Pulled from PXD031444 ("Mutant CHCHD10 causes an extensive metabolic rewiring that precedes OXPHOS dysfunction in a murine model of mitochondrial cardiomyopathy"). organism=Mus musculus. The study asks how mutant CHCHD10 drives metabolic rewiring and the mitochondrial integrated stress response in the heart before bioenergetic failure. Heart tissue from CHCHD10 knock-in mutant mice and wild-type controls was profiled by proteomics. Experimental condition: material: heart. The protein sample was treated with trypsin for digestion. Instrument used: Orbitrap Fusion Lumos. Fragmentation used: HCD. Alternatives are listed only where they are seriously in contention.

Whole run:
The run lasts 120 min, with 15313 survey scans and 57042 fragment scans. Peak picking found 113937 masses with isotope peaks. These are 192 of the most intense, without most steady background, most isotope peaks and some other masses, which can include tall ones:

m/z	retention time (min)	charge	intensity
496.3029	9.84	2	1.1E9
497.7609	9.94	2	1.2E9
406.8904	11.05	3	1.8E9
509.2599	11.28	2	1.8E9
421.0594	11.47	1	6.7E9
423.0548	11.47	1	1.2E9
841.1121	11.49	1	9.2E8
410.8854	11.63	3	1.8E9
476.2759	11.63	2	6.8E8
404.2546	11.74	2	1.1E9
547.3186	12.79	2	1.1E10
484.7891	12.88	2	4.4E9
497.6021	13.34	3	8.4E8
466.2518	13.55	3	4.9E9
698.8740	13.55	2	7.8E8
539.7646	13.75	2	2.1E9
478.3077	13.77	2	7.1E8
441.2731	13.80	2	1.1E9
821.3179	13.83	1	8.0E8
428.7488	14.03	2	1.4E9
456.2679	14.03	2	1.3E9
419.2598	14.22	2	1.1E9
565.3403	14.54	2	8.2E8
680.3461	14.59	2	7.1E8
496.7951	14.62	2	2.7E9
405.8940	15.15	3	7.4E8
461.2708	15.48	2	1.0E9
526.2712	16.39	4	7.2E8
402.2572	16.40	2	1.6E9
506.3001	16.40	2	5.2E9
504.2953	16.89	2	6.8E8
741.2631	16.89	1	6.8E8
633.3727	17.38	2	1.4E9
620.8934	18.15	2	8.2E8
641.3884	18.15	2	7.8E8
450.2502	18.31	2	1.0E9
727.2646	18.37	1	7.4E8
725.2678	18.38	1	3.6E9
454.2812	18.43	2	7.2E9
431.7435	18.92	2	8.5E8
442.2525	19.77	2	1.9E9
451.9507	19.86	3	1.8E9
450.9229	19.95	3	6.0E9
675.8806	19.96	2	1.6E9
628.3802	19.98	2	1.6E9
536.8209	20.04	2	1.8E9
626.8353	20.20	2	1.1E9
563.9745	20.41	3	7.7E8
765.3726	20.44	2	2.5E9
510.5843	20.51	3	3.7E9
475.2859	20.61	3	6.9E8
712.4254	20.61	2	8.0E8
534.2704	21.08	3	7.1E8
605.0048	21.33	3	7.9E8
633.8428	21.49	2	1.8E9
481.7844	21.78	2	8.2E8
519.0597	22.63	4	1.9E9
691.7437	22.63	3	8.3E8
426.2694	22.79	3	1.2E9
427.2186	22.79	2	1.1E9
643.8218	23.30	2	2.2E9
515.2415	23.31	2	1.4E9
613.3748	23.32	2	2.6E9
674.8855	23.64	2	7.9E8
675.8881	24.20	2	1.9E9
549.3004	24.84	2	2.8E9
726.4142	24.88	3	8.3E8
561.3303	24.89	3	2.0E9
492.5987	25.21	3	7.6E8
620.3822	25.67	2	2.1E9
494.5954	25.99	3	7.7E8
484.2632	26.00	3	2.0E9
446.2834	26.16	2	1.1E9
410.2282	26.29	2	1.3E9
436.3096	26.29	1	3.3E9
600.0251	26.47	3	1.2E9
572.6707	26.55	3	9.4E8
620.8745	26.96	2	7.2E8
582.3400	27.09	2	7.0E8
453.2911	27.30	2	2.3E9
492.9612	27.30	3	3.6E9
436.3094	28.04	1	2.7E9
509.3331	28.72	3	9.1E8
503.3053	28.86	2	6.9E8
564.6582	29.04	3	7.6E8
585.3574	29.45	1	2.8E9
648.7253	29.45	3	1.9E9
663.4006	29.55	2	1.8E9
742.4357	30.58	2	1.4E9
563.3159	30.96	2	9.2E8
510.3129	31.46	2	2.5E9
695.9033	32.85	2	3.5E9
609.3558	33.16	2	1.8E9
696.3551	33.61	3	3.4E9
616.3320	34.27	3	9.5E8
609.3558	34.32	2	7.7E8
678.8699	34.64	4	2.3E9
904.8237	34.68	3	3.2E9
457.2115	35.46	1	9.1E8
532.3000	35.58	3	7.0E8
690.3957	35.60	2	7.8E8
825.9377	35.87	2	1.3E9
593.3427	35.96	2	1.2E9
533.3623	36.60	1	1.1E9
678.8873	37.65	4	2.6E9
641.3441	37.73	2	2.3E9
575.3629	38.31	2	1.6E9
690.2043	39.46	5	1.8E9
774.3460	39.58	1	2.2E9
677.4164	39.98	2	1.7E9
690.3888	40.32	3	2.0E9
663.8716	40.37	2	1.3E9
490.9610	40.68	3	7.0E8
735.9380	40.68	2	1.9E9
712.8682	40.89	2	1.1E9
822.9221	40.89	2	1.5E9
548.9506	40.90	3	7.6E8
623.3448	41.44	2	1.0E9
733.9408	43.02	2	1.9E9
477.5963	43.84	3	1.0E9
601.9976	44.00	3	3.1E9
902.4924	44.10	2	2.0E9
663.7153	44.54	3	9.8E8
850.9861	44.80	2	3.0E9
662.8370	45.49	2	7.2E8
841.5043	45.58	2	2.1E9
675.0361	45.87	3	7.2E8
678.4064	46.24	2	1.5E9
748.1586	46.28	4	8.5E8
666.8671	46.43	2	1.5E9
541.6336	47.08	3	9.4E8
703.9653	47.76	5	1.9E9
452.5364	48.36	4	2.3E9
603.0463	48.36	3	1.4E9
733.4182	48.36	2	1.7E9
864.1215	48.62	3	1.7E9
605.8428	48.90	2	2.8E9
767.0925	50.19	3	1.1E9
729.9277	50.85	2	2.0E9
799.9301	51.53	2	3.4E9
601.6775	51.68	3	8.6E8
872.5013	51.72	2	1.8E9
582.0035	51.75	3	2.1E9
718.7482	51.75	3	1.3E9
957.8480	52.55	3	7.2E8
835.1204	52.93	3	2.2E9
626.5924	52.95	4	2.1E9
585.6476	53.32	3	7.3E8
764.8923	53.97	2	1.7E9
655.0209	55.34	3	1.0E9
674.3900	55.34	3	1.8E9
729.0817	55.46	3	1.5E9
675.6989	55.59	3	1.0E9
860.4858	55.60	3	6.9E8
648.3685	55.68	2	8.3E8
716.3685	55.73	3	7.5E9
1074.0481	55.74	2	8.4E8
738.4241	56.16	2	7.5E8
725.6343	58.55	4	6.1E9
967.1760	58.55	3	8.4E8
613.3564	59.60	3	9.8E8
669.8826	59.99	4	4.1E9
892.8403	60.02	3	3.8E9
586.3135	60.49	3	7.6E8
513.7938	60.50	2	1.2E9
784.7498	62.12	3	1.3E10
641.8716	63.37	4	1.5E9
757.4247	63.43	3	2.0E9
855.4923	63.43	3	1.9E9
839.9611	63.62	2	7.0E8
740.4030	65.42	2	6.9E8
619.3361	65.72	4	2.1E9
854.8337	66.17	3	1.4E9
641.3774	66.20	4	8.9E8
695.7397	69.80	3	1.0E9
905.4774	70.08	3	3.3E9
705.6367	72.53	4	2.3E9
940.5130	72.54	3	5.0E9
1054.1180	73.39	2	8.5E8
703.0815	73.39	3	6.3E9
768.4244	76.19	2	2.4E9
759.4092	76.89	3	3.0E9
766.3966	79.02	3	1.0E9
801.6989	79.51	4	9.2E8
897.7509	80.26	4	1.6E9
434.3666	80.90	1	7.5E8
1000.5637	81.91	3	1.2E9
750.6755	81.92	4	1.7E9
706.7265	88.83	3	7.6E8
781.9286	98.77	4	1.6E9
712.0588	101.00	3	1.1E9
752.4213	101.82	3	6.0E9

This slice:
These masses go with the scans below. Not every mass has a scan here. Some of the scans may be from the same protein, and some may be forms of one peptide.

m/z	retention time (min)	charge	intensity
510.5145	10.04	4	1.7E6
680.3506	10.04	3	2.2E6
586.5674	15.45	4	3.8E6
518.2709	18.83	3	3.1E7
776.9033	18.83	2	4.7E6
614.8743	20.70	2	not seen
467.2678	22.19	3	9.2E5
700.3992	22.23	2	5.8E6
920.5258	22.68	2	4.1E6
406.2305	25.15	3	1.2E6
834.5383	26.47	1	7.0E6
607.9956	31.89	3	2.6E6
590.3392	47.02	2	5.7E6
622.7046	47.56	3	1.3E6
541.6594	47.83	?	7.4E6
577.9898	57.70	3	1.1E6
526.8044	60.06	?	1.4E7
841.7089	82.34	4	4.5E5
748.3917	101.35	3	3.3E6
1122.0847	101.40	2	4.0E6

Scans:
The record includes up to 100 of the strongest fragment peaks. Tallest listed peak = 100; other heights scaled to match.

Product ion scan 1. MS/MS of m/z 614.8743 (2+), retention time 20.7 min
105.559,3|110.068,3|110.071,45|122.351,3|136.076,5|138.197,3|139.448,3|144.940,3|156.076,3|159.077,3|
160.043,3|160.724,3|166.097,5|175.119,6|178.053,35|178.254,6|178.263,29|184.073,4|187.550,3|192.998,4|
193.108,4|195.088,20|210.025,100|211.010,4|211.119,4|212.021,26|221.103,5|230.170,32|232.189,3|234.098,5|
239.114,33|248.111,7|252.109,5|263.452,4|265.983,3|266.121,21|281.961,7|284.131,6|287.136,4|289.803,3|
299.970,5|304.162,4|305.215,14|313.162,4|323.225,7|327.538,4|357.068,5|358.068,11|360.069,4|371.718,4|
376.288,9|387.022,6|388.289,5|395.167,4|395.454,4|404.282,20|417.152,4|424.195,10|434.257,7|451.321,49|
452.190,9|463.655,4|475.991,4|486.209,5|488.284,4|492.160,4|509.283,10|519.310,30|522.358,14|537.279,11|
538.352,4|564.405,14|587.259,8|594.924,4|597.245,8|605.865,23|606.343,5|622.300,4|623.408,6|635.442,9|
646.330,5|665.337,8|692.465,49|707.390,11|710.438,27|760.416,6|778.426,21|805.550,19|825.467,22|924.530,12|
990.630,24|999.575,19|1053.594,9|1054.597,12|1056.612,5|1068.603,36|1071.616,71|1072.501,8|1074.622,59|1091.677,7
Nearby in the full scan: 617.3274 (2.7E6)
Annotated peaks:
- 110.071: Imm-H
- 211.119: a2
- 221.103: b2-H2O
- 239.114: b2
- 287.136: internal-TGQ
- 305.215: tag ion
- 424.195: b4
- 451.321: y1
- 509.283: a5
- 537.279: b5
- 564.405: y2
- 605.865: precursor-H2O(2+)
- 635.442: y3
- 665.337: b7
- 692.465: y4
- 760.416: b8-H2O
- 778.426: b8
- 805.550: y5
- 990.630: y7
- 1091.677: y8
Plausible peptides:
1. HTGQIGALK[TMTpro] 99%
Source protein: Threonine--tRNA ligase, mitochondrial (Tars2, Q3UQ84)

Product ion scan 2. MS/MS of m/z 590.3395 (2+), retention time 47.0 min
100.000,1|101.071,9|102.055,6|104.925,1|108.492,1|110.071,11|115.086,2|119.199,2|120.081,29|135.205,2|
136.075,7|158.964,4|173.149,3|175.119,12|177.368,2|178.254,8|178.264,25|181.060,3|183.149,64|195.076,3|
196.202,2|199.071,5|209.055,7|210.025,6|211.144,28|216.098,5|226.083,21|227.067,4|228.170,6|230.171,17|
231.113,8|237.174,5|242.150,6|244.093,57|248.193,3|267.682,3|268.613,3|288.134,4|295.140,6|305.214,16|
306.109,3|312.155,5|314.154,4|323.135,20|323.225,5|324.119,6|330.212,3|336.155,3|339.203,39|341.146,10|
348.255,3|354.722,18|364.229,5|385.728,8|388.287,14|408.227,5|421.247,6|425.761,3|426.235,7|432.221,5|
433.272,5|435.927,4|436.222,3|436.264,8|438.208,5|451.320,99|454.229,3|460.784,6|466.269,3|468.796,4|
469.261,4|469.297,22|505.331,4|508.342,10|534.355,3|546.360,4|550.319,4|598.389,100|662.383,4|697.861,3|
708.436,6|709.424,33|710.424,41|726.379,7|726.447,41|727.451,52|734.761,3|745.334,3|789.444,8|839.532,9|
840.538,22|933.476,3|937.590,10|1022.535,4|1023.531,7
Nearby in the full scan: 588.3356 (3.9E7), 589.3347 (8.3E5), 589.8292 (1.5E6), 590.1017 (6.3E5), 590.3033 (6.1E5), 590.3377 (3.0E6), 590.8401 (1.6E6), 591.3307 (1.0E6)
Annotated peaks:
- 101.071: Imm-Q
- 102.055: a1
- 120.081: Imm-F
- 216.098: a2
- 226.083: b2-H2O
- 227.067: b2-NH3
- 244.093: b2
- 305.214: tag ion
- 323.135: b3-H2O
- 324.119: b3-NH3
- 339.203: internal-PLQ
- 341.146: b3
- 426.235: a4
- 436.222: b4-H2O
- 451.320: y1
- 454.229: b4
- 468.796: y5(2+)
- 598.389: y2
- 708.436: y3-H2O
- 709.424: y3-NH3
- 726.447: y3
- 839.532: y4
Plausible peptides:
1. ENPLQFK[TMTpro] 98%
Source protein: Radixin (Rdx, P26043)

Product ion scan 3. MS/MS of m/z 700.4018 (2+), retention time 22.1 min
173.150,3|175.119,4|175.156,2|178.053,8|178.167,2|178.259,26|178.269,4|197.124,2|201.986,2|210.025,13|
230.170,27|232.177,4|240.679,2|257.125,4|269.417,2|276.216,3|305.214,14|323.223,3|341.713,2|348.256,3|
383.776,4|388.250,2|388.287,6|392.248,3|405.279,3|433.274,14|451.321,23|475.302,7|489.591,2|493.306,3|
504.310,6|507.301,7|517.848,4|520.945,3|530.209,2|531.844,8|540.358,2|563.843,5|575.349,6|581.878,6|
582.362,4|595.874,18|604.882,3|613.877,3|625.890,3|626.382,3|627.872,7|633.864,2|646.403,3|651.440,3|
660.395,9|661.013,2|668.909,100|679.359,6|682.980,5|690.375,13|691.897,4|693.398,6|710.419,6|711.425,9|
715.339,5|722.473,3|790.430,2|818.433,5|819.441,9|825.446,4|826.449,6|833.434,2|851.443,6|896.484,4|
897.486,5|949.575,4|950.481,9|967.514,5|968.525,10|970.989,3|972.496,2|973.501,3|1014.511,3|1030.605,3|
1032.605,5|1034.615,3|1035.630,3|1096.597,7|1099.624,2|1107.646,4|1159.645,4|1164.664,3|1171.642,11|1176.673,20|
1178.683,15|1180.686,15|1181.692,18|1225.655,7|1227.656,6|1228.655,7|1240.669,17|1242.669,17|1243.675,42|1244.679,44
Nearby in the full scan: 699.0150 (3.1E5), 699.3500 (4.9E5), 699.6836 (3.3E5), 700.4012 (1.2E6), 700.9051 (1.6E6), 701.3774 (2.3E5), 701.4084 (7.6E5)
Annotated peaks:
- 305.214: tag ion
- 405.279: a1
- 433.274: b1
- 451.321: y1
- 504.310: b2
- 575.349: b3
- 582.362: y2
- 690.375: b4
- 693.398: y3-NH3
- 710.419: y3
- 818.433: b5
- 825.446: y4
- 896.484: y5
- 967.514: y6
Plausible peptides:
1. [TMTpro]-QAADQMK[TMTpro] 90%
Source protein: Radixin (Rdx, P26043)

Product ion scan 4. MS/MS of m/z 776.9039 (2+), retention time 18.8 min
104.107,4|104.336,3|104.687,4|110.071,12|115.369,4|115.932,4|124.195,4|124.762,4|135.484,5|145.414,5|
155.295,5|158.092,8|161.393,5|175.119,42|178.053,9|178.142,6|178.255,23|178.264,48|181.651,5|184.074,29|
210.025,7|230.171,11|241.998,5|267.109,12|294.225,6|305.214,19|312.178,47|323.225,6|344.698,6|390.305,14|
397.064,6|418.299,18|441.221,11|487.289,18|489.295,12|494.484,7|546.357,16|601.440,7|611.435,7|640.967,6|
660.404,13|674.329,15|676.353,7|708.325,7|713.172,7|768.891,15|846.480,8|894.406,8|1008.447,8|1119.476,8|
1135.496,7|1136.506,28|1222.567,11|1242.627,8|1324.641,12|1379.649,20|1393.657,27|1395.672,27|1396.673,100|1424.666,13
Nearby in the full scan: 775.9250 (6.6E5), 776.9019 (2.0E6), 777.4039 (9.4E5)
Annotated peaks:
- 110.071: Imm-H
- 158.092: y1-NH3
- 175.119: y1
- 305.214: tag ion
- 312.178: y2
- 390.305: a1
- 418.299: b1
- 441.221: y3
- 546.357: b2
- 660.404: b3
- 846.480: b4
- 1135.496: y8
Plausible peptides:
1. [TMTpro]-IQNWHEEHR 99%
Source protein: Radixin (Rdx, P26043)

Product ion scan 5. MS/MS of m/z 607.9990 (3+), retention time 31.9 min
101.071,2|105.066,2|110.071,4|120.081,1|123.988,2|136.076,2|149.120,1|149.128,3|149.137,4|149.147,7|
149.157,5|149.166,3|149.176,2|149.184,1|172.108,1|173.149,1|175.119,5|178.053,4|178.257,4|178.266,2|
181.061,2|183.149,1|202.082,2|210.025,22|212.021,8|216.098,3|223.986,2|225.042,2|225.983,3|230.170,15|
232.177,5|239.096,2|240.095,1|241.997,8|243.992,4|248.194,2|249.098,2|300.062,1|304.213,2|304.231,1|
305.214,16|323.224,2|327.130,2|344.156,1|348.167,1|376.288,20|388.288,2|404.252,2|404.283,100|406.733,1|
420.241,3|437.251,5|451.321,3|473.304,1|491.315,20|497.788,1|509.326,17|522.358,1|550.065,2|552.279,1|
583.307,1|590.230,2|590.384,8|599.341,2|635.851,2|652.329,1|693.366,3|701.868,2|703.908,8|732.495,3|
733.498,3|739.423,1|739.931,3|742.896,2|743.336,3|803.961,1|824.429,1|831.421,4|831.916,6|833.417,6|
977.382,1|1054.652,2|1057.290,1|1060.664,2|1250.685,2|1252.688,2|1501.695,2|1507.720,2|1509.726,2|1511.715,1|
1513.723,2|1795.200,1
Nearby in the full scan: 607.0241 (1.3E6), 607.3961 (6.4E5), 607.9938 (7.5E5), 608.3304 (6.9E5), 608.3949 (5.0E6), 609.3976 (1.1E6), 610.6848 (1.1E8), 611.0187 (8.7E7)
Annotated peaks:
- 136.076: Imm-Y
- 175.119: y1
- 305.214: tag ion
- 420.241: b1
- 437.251: y3
- 552.279: y4
- 635.851: b6(2+)
- 652.329: b3
- 693.366: b7(2+)
- 701.868: y9(2+)
- 742.896: b8(2+)
- 824.429: b9(2+)
- 1252.688: b6-H2O
Plausible peptides:
1. [TMTpro]-DMTGK[TMTpro]EDVYR 40%
2. none of these 60%
Source protein: Coatomer subunit gamma-2 (Copg2, Q9QXK3), if the peptide is right

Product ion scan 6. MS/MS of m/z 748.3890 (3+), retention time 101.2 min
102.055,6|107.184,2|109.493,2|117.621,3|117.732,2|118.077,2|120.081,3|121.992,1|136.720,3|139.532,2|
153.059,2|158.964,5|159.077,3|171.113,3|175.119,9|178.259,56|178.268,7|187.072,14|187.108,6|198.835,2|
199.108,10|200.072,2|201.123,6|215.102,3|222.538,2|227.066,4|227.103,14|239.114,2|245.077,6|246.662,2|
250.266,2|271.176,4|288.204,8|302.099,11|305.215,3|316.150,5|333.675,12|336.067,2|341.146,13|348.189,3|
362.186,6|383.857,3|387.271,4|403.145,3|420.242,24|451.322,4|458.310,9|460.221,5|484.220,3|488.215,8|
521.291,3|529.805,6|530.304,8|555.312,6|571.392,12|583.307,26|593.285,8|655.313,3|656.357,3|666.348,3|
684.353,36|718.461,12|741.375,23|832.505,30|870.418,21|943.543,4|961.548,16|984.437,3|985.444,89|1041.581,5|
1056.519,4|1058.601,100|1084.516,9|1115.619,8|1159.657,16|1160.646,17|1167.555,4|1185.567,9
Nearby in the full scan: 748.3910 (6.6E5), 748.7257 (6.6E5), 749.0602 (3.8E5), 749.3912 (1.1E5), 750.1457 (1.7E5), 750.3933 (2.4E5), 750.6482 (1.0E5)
Annotated peaks:
- 102.055: Imm-E
- 120.081: Imm-F
- 159.077: internal-TG
- 171.113: internal-AV
- 175.119: y1
- 187.072: internal-GE
- 187.108: internal-DV-CO
- 199.108: internal-TP
- 201.123: internal-VT
- 215.102: internal-DV
- 227.066: internal-ED-H2O
- 227.103: internal-PE
- 245.077: internal-ED
- 271.176: y2-NH3
- 288.204: y2
- 302.099: internal-GED
- 305.215: tag ion
- 316.150: internal-DVT
- 341.146: internal-PEN
- 387.271: y3
- 403.145: internal-TGED
- 420.242: b1
- 458.310: y4
- 488.215: internal-PENF
- 521.291: y9-NH3(2+)
- 529.805: y9(2+)
- 530.304: y9(2+)+i
- 555.312: a2
- 571.392: y5
- 583.307: b2
- 656.357: a3
- 666.348: b3-H2O
- 684.353: b3
- 718.461: y6
- 741.375: b4
- 832.505: y7
- 870.418: b5
- 943.543: y8-H2O
- 961.548: y8
- 985.444: b6
- 1041.581: y9-NH3
- 1056.519: a7
- 1058.601: y9
- 1084.516: b7
- 1159.657: y10
- 1167.555: b8-H2O
- 1185.567: b8
Plausible peptides:
1. [TMTpro]-DYTGEDVTPENFLAVLR 99%
Source protein: Legumain (Lgmn, O89017)

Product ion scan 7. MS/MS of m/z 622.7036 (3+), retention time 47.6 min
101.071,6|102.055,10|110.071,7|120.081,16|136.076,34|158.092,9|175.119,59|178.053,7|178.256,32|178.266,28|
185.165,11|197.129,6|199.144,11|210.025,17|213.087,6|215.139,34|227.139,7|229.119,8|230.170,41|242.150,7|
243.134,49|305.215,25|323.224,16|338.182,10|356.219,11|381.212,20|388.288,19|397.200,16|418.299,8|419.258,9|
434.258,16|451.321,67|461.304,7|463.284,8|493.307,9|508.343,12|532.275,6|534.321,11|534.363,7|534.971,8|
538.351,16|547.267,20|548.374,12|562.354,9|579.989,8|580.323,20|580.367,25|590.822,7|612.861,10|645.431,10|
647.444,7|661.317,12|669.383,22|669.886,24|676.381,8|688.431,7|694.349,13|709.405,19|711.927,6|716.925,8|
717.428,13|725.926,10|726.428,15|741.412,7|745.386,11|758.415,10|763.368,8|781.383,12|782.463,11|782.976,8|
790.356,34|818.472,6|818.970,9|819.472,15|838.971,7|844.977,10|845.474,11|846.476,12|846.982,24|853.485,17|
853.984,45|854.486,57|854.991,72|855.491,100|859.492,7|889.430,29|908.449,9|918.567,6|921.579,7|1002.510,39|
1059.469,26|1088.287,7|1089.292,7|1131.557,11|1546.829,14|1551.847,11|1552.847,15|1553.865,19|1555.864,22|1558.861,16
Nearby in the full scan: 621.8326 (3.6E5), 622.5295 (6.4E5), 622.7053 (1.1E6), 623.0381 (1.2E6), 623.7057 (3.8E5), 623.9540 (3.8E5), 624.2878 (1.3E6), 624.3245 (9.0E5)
Annotated peaks:
- 101.071: Imm-Q
- 102.055: Imm-E
- 158.092: y1-NH3
- 175.119: y1
- 305.215: tag ion
- 434.258: b1
- 538.351: y6(2+)
- 669.383: b6(2+)
- 669.886: b6(2+)+i
- 676.381: b3
- 716.925: y9(2+)
- 717.428: y9(2+)+i
- 725.926: b7(2+)
- 726.428: b7(2+)+i
- 782.463: b8(2+)
Plausible peptides:
1. [TMTpro]-ELEDK[TMTpro]NILQR 90%
Source protein: Phosphatase and actin regulator (Phactr2, B1AVP0)

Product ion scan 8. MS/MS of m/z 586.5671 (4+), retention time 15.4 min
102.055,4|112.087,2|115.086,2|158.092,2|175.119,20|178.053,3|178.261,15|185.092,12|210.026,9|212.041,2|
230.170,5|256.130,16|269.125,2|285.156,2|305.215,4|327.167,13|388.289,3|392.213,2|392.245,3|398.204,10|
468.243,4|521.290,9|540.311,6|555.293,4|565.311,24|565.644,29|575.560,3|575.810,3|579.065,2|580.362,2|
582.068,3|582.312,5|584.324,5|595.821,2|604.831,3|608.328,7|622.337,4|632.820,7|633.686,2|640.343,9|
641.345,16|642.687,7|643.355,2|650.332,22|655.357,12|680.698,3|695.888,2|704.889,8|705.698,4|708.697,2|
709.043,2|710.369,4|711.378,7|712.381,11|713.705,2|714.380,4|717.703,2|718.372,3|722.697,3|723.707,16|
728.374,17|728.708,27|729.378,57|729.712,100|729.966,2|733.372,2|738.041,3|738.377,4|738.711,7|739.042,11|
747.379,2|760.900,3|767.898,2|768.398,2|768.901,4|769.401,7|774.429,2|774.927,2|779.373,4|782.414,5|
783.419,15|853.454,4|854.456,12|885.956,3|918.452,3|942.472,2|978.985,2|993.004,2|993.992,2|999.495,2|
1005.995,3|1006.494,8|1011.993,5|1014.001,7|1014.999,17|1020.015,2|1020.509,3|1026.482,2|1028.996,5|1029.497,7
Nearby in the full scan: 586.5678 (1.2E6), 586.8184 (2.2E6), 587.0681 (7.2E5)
Annotated peaks:
- 102.055: Imm-E
- 112.087: Imm-R-NH3
- 158.092: y1-NH3
- 175.119: y1
- 305.215: tag ion
- 392.245: b1
- 468.243: b5(2+)
- 521.290: b2
- 540.311: y6(2+)
- 565.311: y11(3+)
- 565.644: y11(3+)+i
- 582.068: precursor-H2O(4+)
- 582.312: precursor-NH3(4+)
- 595.821: y7-H2O(2+)
- 604.831: y7(2+)
- 608.328: y12(3+)
- 622.337: a3
- 632.820: b8(2+)
- 642.687: b11(3+)
- 650.332: b3
- 655.357: y8(2+)
- 680.698: b12(3+)
- 695.888: y9-H2O(2+)
- 704.889: y9(2+)
- 723.707: b13(3+)
- 738.377: b10-H2O(2+)
- 747.379: b10(2+)
- 774.429: y10-NH3(2+)
- 774.927: y10-NH3(2+)+i
- 779.373: b4
- 918.452: b5-NH3
Plausible peptides:
1. [TMTpro]-SEEERVTETQK[TMTpro]NER 99%
Source protein: Radixin (Rdx, P26043)

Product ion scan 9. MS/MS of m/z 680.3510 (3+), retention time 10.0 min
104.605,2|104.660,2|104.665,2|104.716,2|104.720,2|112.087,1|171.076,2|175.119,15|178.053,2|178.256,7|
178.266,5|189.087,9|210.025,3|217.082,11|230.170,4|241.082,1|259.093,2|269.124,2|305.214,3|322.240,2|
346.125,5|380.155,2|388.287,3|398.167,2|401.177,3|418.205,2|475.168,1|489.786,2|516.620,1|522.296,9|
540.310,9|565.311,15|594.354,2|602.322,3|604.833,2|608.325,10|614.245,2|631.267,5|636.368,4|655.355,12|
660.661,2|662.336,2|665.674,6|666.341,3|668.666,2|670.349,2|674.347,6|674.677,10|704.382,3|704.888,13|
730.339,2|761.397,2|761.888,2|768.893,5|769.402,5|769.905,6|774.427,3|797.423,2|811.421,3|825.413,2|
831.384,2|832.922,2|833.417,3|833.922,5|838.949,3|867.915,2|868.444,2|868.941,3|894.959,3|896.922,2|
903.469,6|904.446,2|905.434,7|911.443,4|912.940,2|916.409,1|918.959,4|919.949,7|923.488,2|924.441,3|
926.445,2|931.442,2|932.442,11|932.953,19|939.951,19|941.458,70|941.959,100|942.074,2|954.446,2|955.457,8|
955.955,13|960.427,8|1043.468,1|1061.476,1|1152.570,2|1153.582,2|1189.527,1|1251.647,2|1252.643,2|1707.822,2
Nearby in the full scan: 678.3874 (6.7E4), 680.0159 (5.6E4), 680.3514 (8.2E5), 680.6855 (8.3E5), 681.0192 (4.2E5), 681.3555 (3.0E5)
Against scan 8, this peptide measures about 304.21 Da lighter. Shared peaks include that scan's y1, y6(2+), y7(2+), y8(2+), y9(2+), y11(3+) and y12(3+). Shifted by that mass: scan 8's b2 to 217.082, b3 to 346.125, b4 to 475.168.
Annotated peaks:
- 112.087: Imm-R-NH3
- 175.119: y1
- 189.087: a2
- 217.082: b2
- 305.214: tag ion
- 346.125: b3
- 401.177: y3-NH3
- 418.205: y3
- 475.168: b4
- 489.786: y5(2+)
- 540.310: y6(2+)
- 565.311: y11(3+)
- 604.833: y7(2+)
- 608.325: y12(3+)
- 614.245: b5-NH3
- 631.267: b5
- 655.355: y8(2+)
- 674.347: precursor-H2O(3+)
- 674.677: precursor-NH3(3+)
- 704.888: y9(2+)
- 730.339: b6
- 774.427: y10-NH3(2+)
- 811.421: b11(2+)
- 831.384: b7
- 838.949: y11-NH3(2+)
- 868.444: b12(2+)
- 868.941: b12(2+)+i
- 903.469: y12-NH3(2+)
- 960.427: b8
- 1043.468: b9-H2O
- 1061.476: b9
- 1189.527: b10
Plausible peptides:
1. SEEERVTETQK[TMTpro]NER 99%
Source protein: Radixin (Rdx, P26043)

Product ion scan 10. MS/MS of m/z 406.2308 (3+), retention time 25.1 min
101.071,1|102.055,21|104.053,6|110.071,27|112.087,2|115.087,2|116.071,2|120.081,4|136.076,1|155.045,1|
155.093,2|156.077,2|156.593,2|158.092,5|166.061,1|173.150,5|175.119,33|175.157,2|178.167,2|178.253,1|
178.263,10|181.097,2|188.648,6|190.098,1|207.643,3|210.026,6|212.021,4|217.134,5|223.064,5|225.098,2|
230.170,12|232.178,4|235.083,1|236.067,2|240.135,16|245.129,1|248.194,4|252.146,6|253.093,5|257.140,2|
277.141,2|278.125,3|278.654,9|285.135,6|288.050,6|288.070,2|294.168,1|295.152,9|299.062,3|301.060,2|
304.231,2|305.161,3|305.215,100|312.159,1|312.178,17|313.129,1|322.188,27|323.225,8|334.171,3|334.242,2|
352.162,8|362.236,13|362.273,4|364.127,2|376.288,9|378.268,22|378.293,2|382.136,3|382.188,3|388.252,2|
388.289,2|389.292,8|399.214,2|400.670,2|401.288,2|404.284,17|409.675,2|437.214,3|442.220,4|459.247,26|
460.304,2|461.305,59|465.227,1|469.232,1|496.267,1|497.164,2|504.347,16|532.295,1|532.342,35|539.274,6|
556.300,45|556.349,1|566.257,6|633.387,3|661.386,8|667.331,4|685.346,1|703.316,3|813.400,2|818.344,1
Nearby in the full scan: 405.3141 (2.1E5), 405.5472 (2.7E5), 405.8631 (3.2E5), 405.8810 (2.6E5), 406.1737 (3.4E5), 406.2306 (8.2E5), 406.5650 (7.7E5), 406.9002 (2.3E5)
Annotated peaks:
- 102.055: Imm-E
- 110.071: Imm-H
- 112.087: Imm-R-NH3
- 120.081: Imm-F
- 156.593: y2(2+)
- 158.092: y1-NH3
- 175.119: y1
- 217.134: internal-PF-CO
- 245.129: internal-PF
- 257.140: internal-FH-CO
- 278.654: y4(2+)
- 285.135: internal-FH
- 294.168: y2-H2O
- 295.152: y2-NH3
- 305.215: tag ion
- 312.178: y2
- 334.171: y5-H2O(2+)
- 376.288: a1
- 382.188: internal-PFH
- 404.284: b1
- 442.220: y3-NH3
- 459.247: y3
- 461.305: b2
- 504.347: a3
- 532.342: b3
- 539.274: y4-NH3
- 556.300: y4
- 633.387: a4
- 661.386: b4
- 667.331: y5-H2O
- 685.346: y5
- 813.400: y7
Plausible peptides:
1. [TMTpro]-VGAEPFHR 99%
Source protein: Serine dehydratase-like (Sdsl, Q8R238)

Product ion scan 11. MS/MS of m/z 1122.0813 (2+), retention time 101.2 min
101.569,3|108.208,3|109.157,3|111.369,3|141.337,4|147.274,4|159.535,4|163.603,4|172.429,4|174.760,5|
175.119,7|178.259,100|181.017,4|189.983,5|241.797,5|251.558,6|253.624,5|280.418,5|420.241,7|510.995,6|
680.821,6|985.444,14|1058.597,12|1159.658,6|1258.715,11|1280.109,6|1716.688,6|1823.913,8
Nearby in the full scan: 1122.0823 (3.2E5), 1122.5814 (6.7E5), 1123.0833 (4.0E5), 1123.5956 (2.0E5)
The same neutral mass as scan 6, in a different charge state and at about the same time. The peaks in common include that scan's b1, b6, y1 and y9.
Annotated peaks:
- 175.119: y1
- 420.241: b1
- 985.444: b6
- 1058.597: y9
- 1258.715: y11
- 1823.913: y16
Plausible peptides:
1. [TMTpro]-DYTGEDVTPENFLAVLR 90%
Source protein: Legumain (Lgmn, O89017)

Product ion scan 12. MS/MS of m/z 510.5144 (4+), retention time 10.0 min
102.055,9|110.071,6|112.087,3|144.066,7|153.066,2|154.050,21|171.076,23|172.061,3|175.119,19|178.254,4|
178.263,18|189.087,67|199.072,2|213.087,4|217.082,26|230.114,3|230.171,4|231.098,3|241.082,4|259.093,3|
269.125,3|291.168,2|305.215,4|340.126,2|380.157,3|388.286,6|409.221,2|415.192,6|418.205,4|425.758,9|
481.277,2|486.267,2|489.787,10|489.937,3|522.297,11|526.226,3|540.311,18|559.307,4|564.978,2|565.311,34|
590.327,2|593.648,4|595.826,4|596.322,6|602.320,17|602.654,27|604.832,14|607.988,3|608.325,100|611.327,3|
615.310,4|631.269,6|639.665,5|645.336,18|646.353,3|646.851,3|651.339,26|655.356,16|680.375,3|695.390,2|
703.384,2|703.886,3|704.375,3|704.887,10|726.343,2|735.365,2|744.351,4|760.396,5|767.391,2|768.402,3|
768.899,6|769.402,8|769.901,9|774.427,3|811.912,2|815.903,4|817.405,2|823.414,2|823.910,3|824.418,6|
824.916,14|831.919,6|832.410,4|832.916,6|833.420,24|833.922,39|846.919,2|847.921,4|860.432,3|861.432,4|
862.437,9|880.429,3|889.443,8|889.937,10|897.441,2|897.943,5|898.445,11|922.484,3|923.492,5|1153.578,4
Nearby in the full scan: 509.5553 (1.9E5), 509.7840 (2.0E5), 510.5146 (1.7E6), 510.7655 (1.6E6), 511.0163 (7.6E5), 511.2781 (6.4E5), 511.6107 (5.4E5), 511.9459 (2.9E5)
The same neutral mass as scan 9, in a different charge state and at about the same time. Shared peaks include scan 9's y3, y5(2+), y6(2+), y7(2+), y8(2+), y9(2+), y11(3+) and y12(3+).
Annotated peaks:
- 102.055: Imm-E
- 112.087: Imm-R-NH3
- 175.119: y1
- 189.087: a2
- 199.072: b2-H2O
- 213.087: internal-TE-H2O
- 217.082: b2
- 230.114: internal-TQ
- 231.098: internal-TE
- 241.082: internal-EE-H2O
- 259.093: internal-EE
- 305.215: tag ion
- 415.192: internal-EER
- 418.205: y3
- 425.758: y4(2+)
- 481.277: y5-NH3(2+)
- 486.267: internal-ERVT
- 489.787: y5(2+)
- 522.297: y10(3+)
- 540.311: y6(2+)
- 565.311: y11(3+)
- 595.826: y7-H2O(2+)
- 596.322: y7-NH3(2+)
- 604.832: y7(2+)
- 608.325: y12(3+)
- 631.269: b5
- 646.353: y8-H2O(2+)
- 646.851: y8-H2O(2+)+i
- 651.339: y13(3+)
- 655.356: y8(2+)
- 704.887: y9(2+)
- 774.427: y10-NH3(2+)
Plausible peptides:
1. SEEERVTETQK[TMTpro]NER 99%
Source protein: Radixin (Rdx, P26043)

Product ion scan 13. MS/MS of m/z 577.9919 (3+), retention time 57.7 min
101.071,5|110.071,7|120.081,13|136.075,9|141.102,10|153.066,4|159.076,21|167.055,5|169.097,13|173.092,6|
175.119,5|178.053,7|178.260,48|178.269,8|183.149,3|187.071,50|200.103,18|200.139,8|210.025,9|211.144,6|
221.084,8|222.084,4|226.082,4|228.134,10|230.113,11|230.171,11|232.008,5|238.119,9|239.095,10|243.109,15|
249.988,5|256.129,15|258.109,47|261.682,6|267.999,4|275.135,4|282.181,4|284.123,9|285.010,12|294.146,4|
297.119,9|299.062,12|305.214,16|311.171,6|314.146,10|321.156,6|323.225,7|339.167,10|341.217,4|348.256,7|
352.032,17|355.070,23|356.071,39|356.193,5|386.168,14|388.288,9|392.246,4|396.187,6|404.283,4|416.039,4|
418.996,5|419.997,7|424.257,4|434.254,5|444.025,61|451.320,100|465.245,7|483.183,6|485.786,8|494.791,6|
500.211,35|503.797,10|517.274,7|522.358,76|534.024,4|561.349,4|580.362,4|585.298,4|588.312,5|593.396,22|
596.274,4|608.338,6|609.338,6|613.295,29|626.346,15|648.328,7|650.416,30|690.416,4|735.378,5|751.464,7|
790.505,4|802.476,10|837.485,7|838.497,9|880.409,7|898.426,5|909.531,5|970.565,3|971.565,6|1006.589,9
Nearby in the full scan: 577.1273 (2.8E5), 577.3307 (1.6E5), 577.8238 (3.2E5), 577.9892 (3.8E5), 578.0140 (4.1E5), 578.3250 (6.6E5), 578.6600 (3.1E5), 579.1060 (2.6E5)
Annotated peaks: no assignments
Plausible peptides: unknown

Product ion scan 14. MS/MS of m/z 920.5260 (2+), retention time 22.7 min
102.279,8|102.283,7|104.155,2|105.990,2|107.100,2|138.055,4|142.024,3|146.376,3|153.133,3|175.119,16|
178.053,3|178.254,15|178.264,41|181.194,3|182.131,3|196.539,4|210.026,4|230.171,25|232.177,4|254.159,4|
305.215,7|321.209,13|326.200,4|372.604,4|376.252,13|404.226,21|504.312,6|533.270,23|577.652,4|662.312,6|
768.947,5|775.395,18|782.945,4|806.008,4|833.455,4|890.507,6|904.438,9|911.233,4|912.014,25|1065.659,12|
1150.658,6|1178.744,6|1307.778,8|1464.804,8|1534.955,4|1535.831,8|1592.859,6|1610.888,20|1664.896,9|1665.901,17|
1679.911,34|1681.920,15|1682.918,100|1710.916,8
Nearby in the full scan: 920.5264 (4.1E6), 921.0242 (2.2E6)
Annotated peaks:
- 175.119: y1
- 305.215: tag ion
- 376.252: b1
- 404.226: y3
- 504.312: b2
- 533.270: y4
- 662.312: y5
- 775.395: y6
- 782.945: b8(2+)
- 904.438: y7
- 912.014: precursor-NH3(2+)
- 1065.659: b4
- 1178.744: b5
- 1307.778: b6
- 1464.804: y9
Plausible peptides:
1. [TMTpro]-AQK[TMTpro]ELEEQTR 99%
Source protein: Radixin (Rdx, P26043)

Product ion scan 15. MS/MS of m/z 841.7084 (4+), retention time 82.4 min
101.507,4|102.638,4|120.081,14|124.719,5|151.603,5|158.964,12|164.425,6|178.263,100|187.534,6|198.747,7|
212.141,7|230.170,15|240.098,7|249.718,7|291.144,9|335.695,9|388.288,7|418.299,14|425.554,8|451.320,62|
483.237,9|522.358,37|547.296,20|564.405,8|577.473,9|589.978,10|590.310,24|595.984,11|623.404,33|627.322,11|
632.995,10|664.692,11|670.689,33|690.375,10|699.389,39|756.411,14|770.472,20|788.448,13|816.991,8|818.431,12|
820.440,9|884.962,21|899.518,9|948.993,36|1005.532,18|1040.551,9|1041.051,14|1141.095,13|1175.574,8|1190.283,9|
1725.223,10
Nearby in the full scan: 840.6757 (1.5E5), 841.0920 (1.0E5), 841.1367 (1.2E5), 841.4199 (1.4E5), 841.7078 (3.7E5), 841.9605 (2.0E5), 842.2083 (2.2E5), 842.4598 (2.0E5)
Against scan 3, the neutral mass is about 1964.02 Da heavier. Recurring here: scan 3's b4, b5 and y1.
Annotated peaks:
- 120.081: Imm-F
- 451.320: y1
- 522.358: y2
- 623.404: y3
- 690.375: b4
- 699.389: b7(2+)
- 756.411: b8(2+)
- 770.472: y4
- 818.431: b5
- 820.440: b9(2+)
- 884.962: b10(2+)
- 899.518: y5
- 948.993: b11(2+)
- 1005.532: b12(2+)
- 1041.051: b13(2+)
- 1141.095: b15(2+)
Plausible peptides:
1. [TMTpro]-QAADQM[Oxidation]K[TMTpro]NQEQLAAELAEFTAK[TMTpro] 99%
Source protein: Radixin (Rdx, P26043)

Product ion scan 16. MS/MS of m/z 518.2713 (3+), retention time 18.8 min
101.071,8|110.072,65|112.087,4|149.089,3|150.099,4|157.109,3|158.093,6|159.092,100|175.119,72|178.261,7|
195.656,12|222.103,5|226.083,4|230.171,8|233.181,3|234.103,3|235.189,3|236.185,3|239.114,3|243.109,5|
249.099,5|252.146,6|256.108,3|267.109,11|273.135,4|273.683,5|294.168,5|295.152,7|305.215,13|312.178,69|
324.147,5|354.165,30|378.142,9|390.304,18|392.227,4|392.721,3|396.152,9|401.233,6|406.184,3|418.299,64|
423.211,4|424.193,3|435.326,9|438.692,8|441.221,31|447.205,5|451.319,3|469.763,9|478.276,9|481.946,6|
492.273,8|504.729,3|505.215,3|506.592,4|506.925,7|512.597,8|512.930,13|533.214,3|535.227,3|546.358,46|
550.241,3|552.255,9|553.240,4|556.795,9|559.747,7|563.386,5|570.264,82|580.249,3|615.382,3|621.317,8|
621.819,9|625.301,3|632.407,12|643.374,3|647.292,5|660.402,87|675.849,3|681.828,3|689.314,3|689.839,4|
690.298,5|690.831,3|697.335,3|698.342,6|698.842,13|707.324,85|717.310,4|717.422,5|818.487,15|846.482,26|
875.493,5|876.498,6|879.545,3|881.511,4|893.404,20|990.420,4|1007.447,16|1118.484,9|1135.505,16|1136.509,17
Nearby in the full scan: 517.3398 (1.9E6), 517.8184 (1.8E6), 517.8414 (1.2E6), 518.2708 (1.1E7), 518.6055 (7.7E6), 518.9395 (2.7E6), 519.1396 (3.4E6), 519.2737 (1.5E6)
Same neutral mass as scan 4, at another charge and at about the same time. Recurring here: scan 4's b1, b2, b3, b4, y1, y2, y3 and y8.
Annotated peaks:
- 101.071: Imm-Q
- 110.072: Imm-H
- 112.087: Imm-R-NH3
- 157.109: y1-H2O
- 158.093: y1-NH3
- 159.092: Imm-W
- 175.119: y1
- 239.114: internal-HE-CO
- 243.109: internal-QN
- 249.099: internal-HE-H2O
- 267.109: internal-HE
- 294.168: y2-H2O
- 295.152: y2-NH3
- 305.215: tag ion
- 312.178: y2
- 324.147: internal-WH
- 354.165: y5(2+)
- 378.142: internal-HEE-H2O
- 390.304: a1
- 396.152: internal-HEE
- 418.299: b1
- 423.211: y3-H2O
- 424.193: y3-NH3
- 438.692: y6-NH3(2+)
- 441.221: y3
- 447.205: y6(2+)
- 492.273: b5(2+)
- 512.597: precursor-NH3(3+)
- 512.930: precursor-NH3(3+)+i
- 533.214: internal-HEEH
- 546.358: b2
- 552.255: y4-H2O
- 553.240: y4-NH3
- 556.795: b6(2+)
- 559.747: y8-NH3(2+)
- 570.264: y4
- 621.317: b7(2+)
- 621.819: b7(2+)+i
- 632.407: a3
- 643.374: b3-NH3
- 660.402: b3
- 689.314: y5-H2O
- 690.298: y5-NH3
- 707.324: y5
- 818.487: a4
- 846.482: b4
- 893.404: y6
- 990.420: y7-NH3
- 1007.447: y7
- 1118.484: y8-NH3
- 1135.505: y8
- 1136.509: y8+i
Plausible peptides:
1. [TMTpro]-IQNWHEEHR 99%
Source protein: Radixin (Rdx, P26043)

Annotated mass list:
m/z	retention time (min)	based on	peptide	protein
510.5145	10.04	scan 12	SEEERVTETQK[TMTpro]NER	Rdx
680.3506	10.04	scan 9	SEEERVTETQK[TMTpro]NER	Rdx
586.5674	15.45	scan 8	[TMTpro]-SEEERVTETQK[TMTpro]NER	Rdx
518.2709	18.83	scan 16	[TMTpro]-IQNWHEEHR	Rdx
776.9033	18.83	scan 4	[TMTpro]-IQNWHEEHR	Rdx
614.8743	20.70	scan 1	HTGQIGALK[TMTpro]	Tars2
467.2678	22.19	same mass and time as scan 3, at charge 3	[TMTpro]-QAADQMK[TMTpro]	Rdx
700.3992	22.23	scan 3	[TMTpro]-QAADQMK[TMTpro]	Rdx
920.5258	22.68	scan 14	[TMTpro]-AQK[TMTpro]ELEEQTR	Rdx
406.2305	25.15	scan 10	[TMTpro]-VGAEPFHR	Sdsl
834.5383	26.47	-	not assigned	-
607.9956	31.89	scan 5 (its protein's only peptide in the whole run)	[TMTpro]-DMTGK[TMTpro]EDVYR (only a guess)	Copg2, if the peptide is right (rests on one peptide)
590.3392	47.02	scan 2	ENPLQFK[TMTpro]	Rdx
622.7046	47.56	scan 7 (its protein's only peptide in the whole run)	[TMTpro]-ELEDK[TMTpro]NILQR	Phactr2 (rests on one peptide)
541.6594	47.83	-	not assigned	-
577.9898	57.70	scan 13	not assigned	-
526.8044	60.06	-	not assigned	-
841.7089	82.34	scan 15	[TMTpro]-QAADQM[Oxidation]K[TMTpro]NQEQLAAELAEFTAK[TMTpro]	Rdx
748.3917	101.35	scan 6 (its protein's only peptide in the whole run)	[TMTpro]-DYTGEDVTPENFLAVLR	Lgmn (rests on one peptide)
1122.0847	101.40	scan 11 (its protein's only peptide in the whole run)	[TMTpro]-DYTGEDVTPENFLAVLR	Lgmn (rests on one peptide)

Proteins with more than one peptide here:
- Scans 2, 3, 4, 8, 9, 12, 14, 15 and 16: 6 peptides of Radixin (Rdx, P26043). These scans cover residues 73-79, 172-180, 361-370, 406-427 and 510-523 of its 583 residues.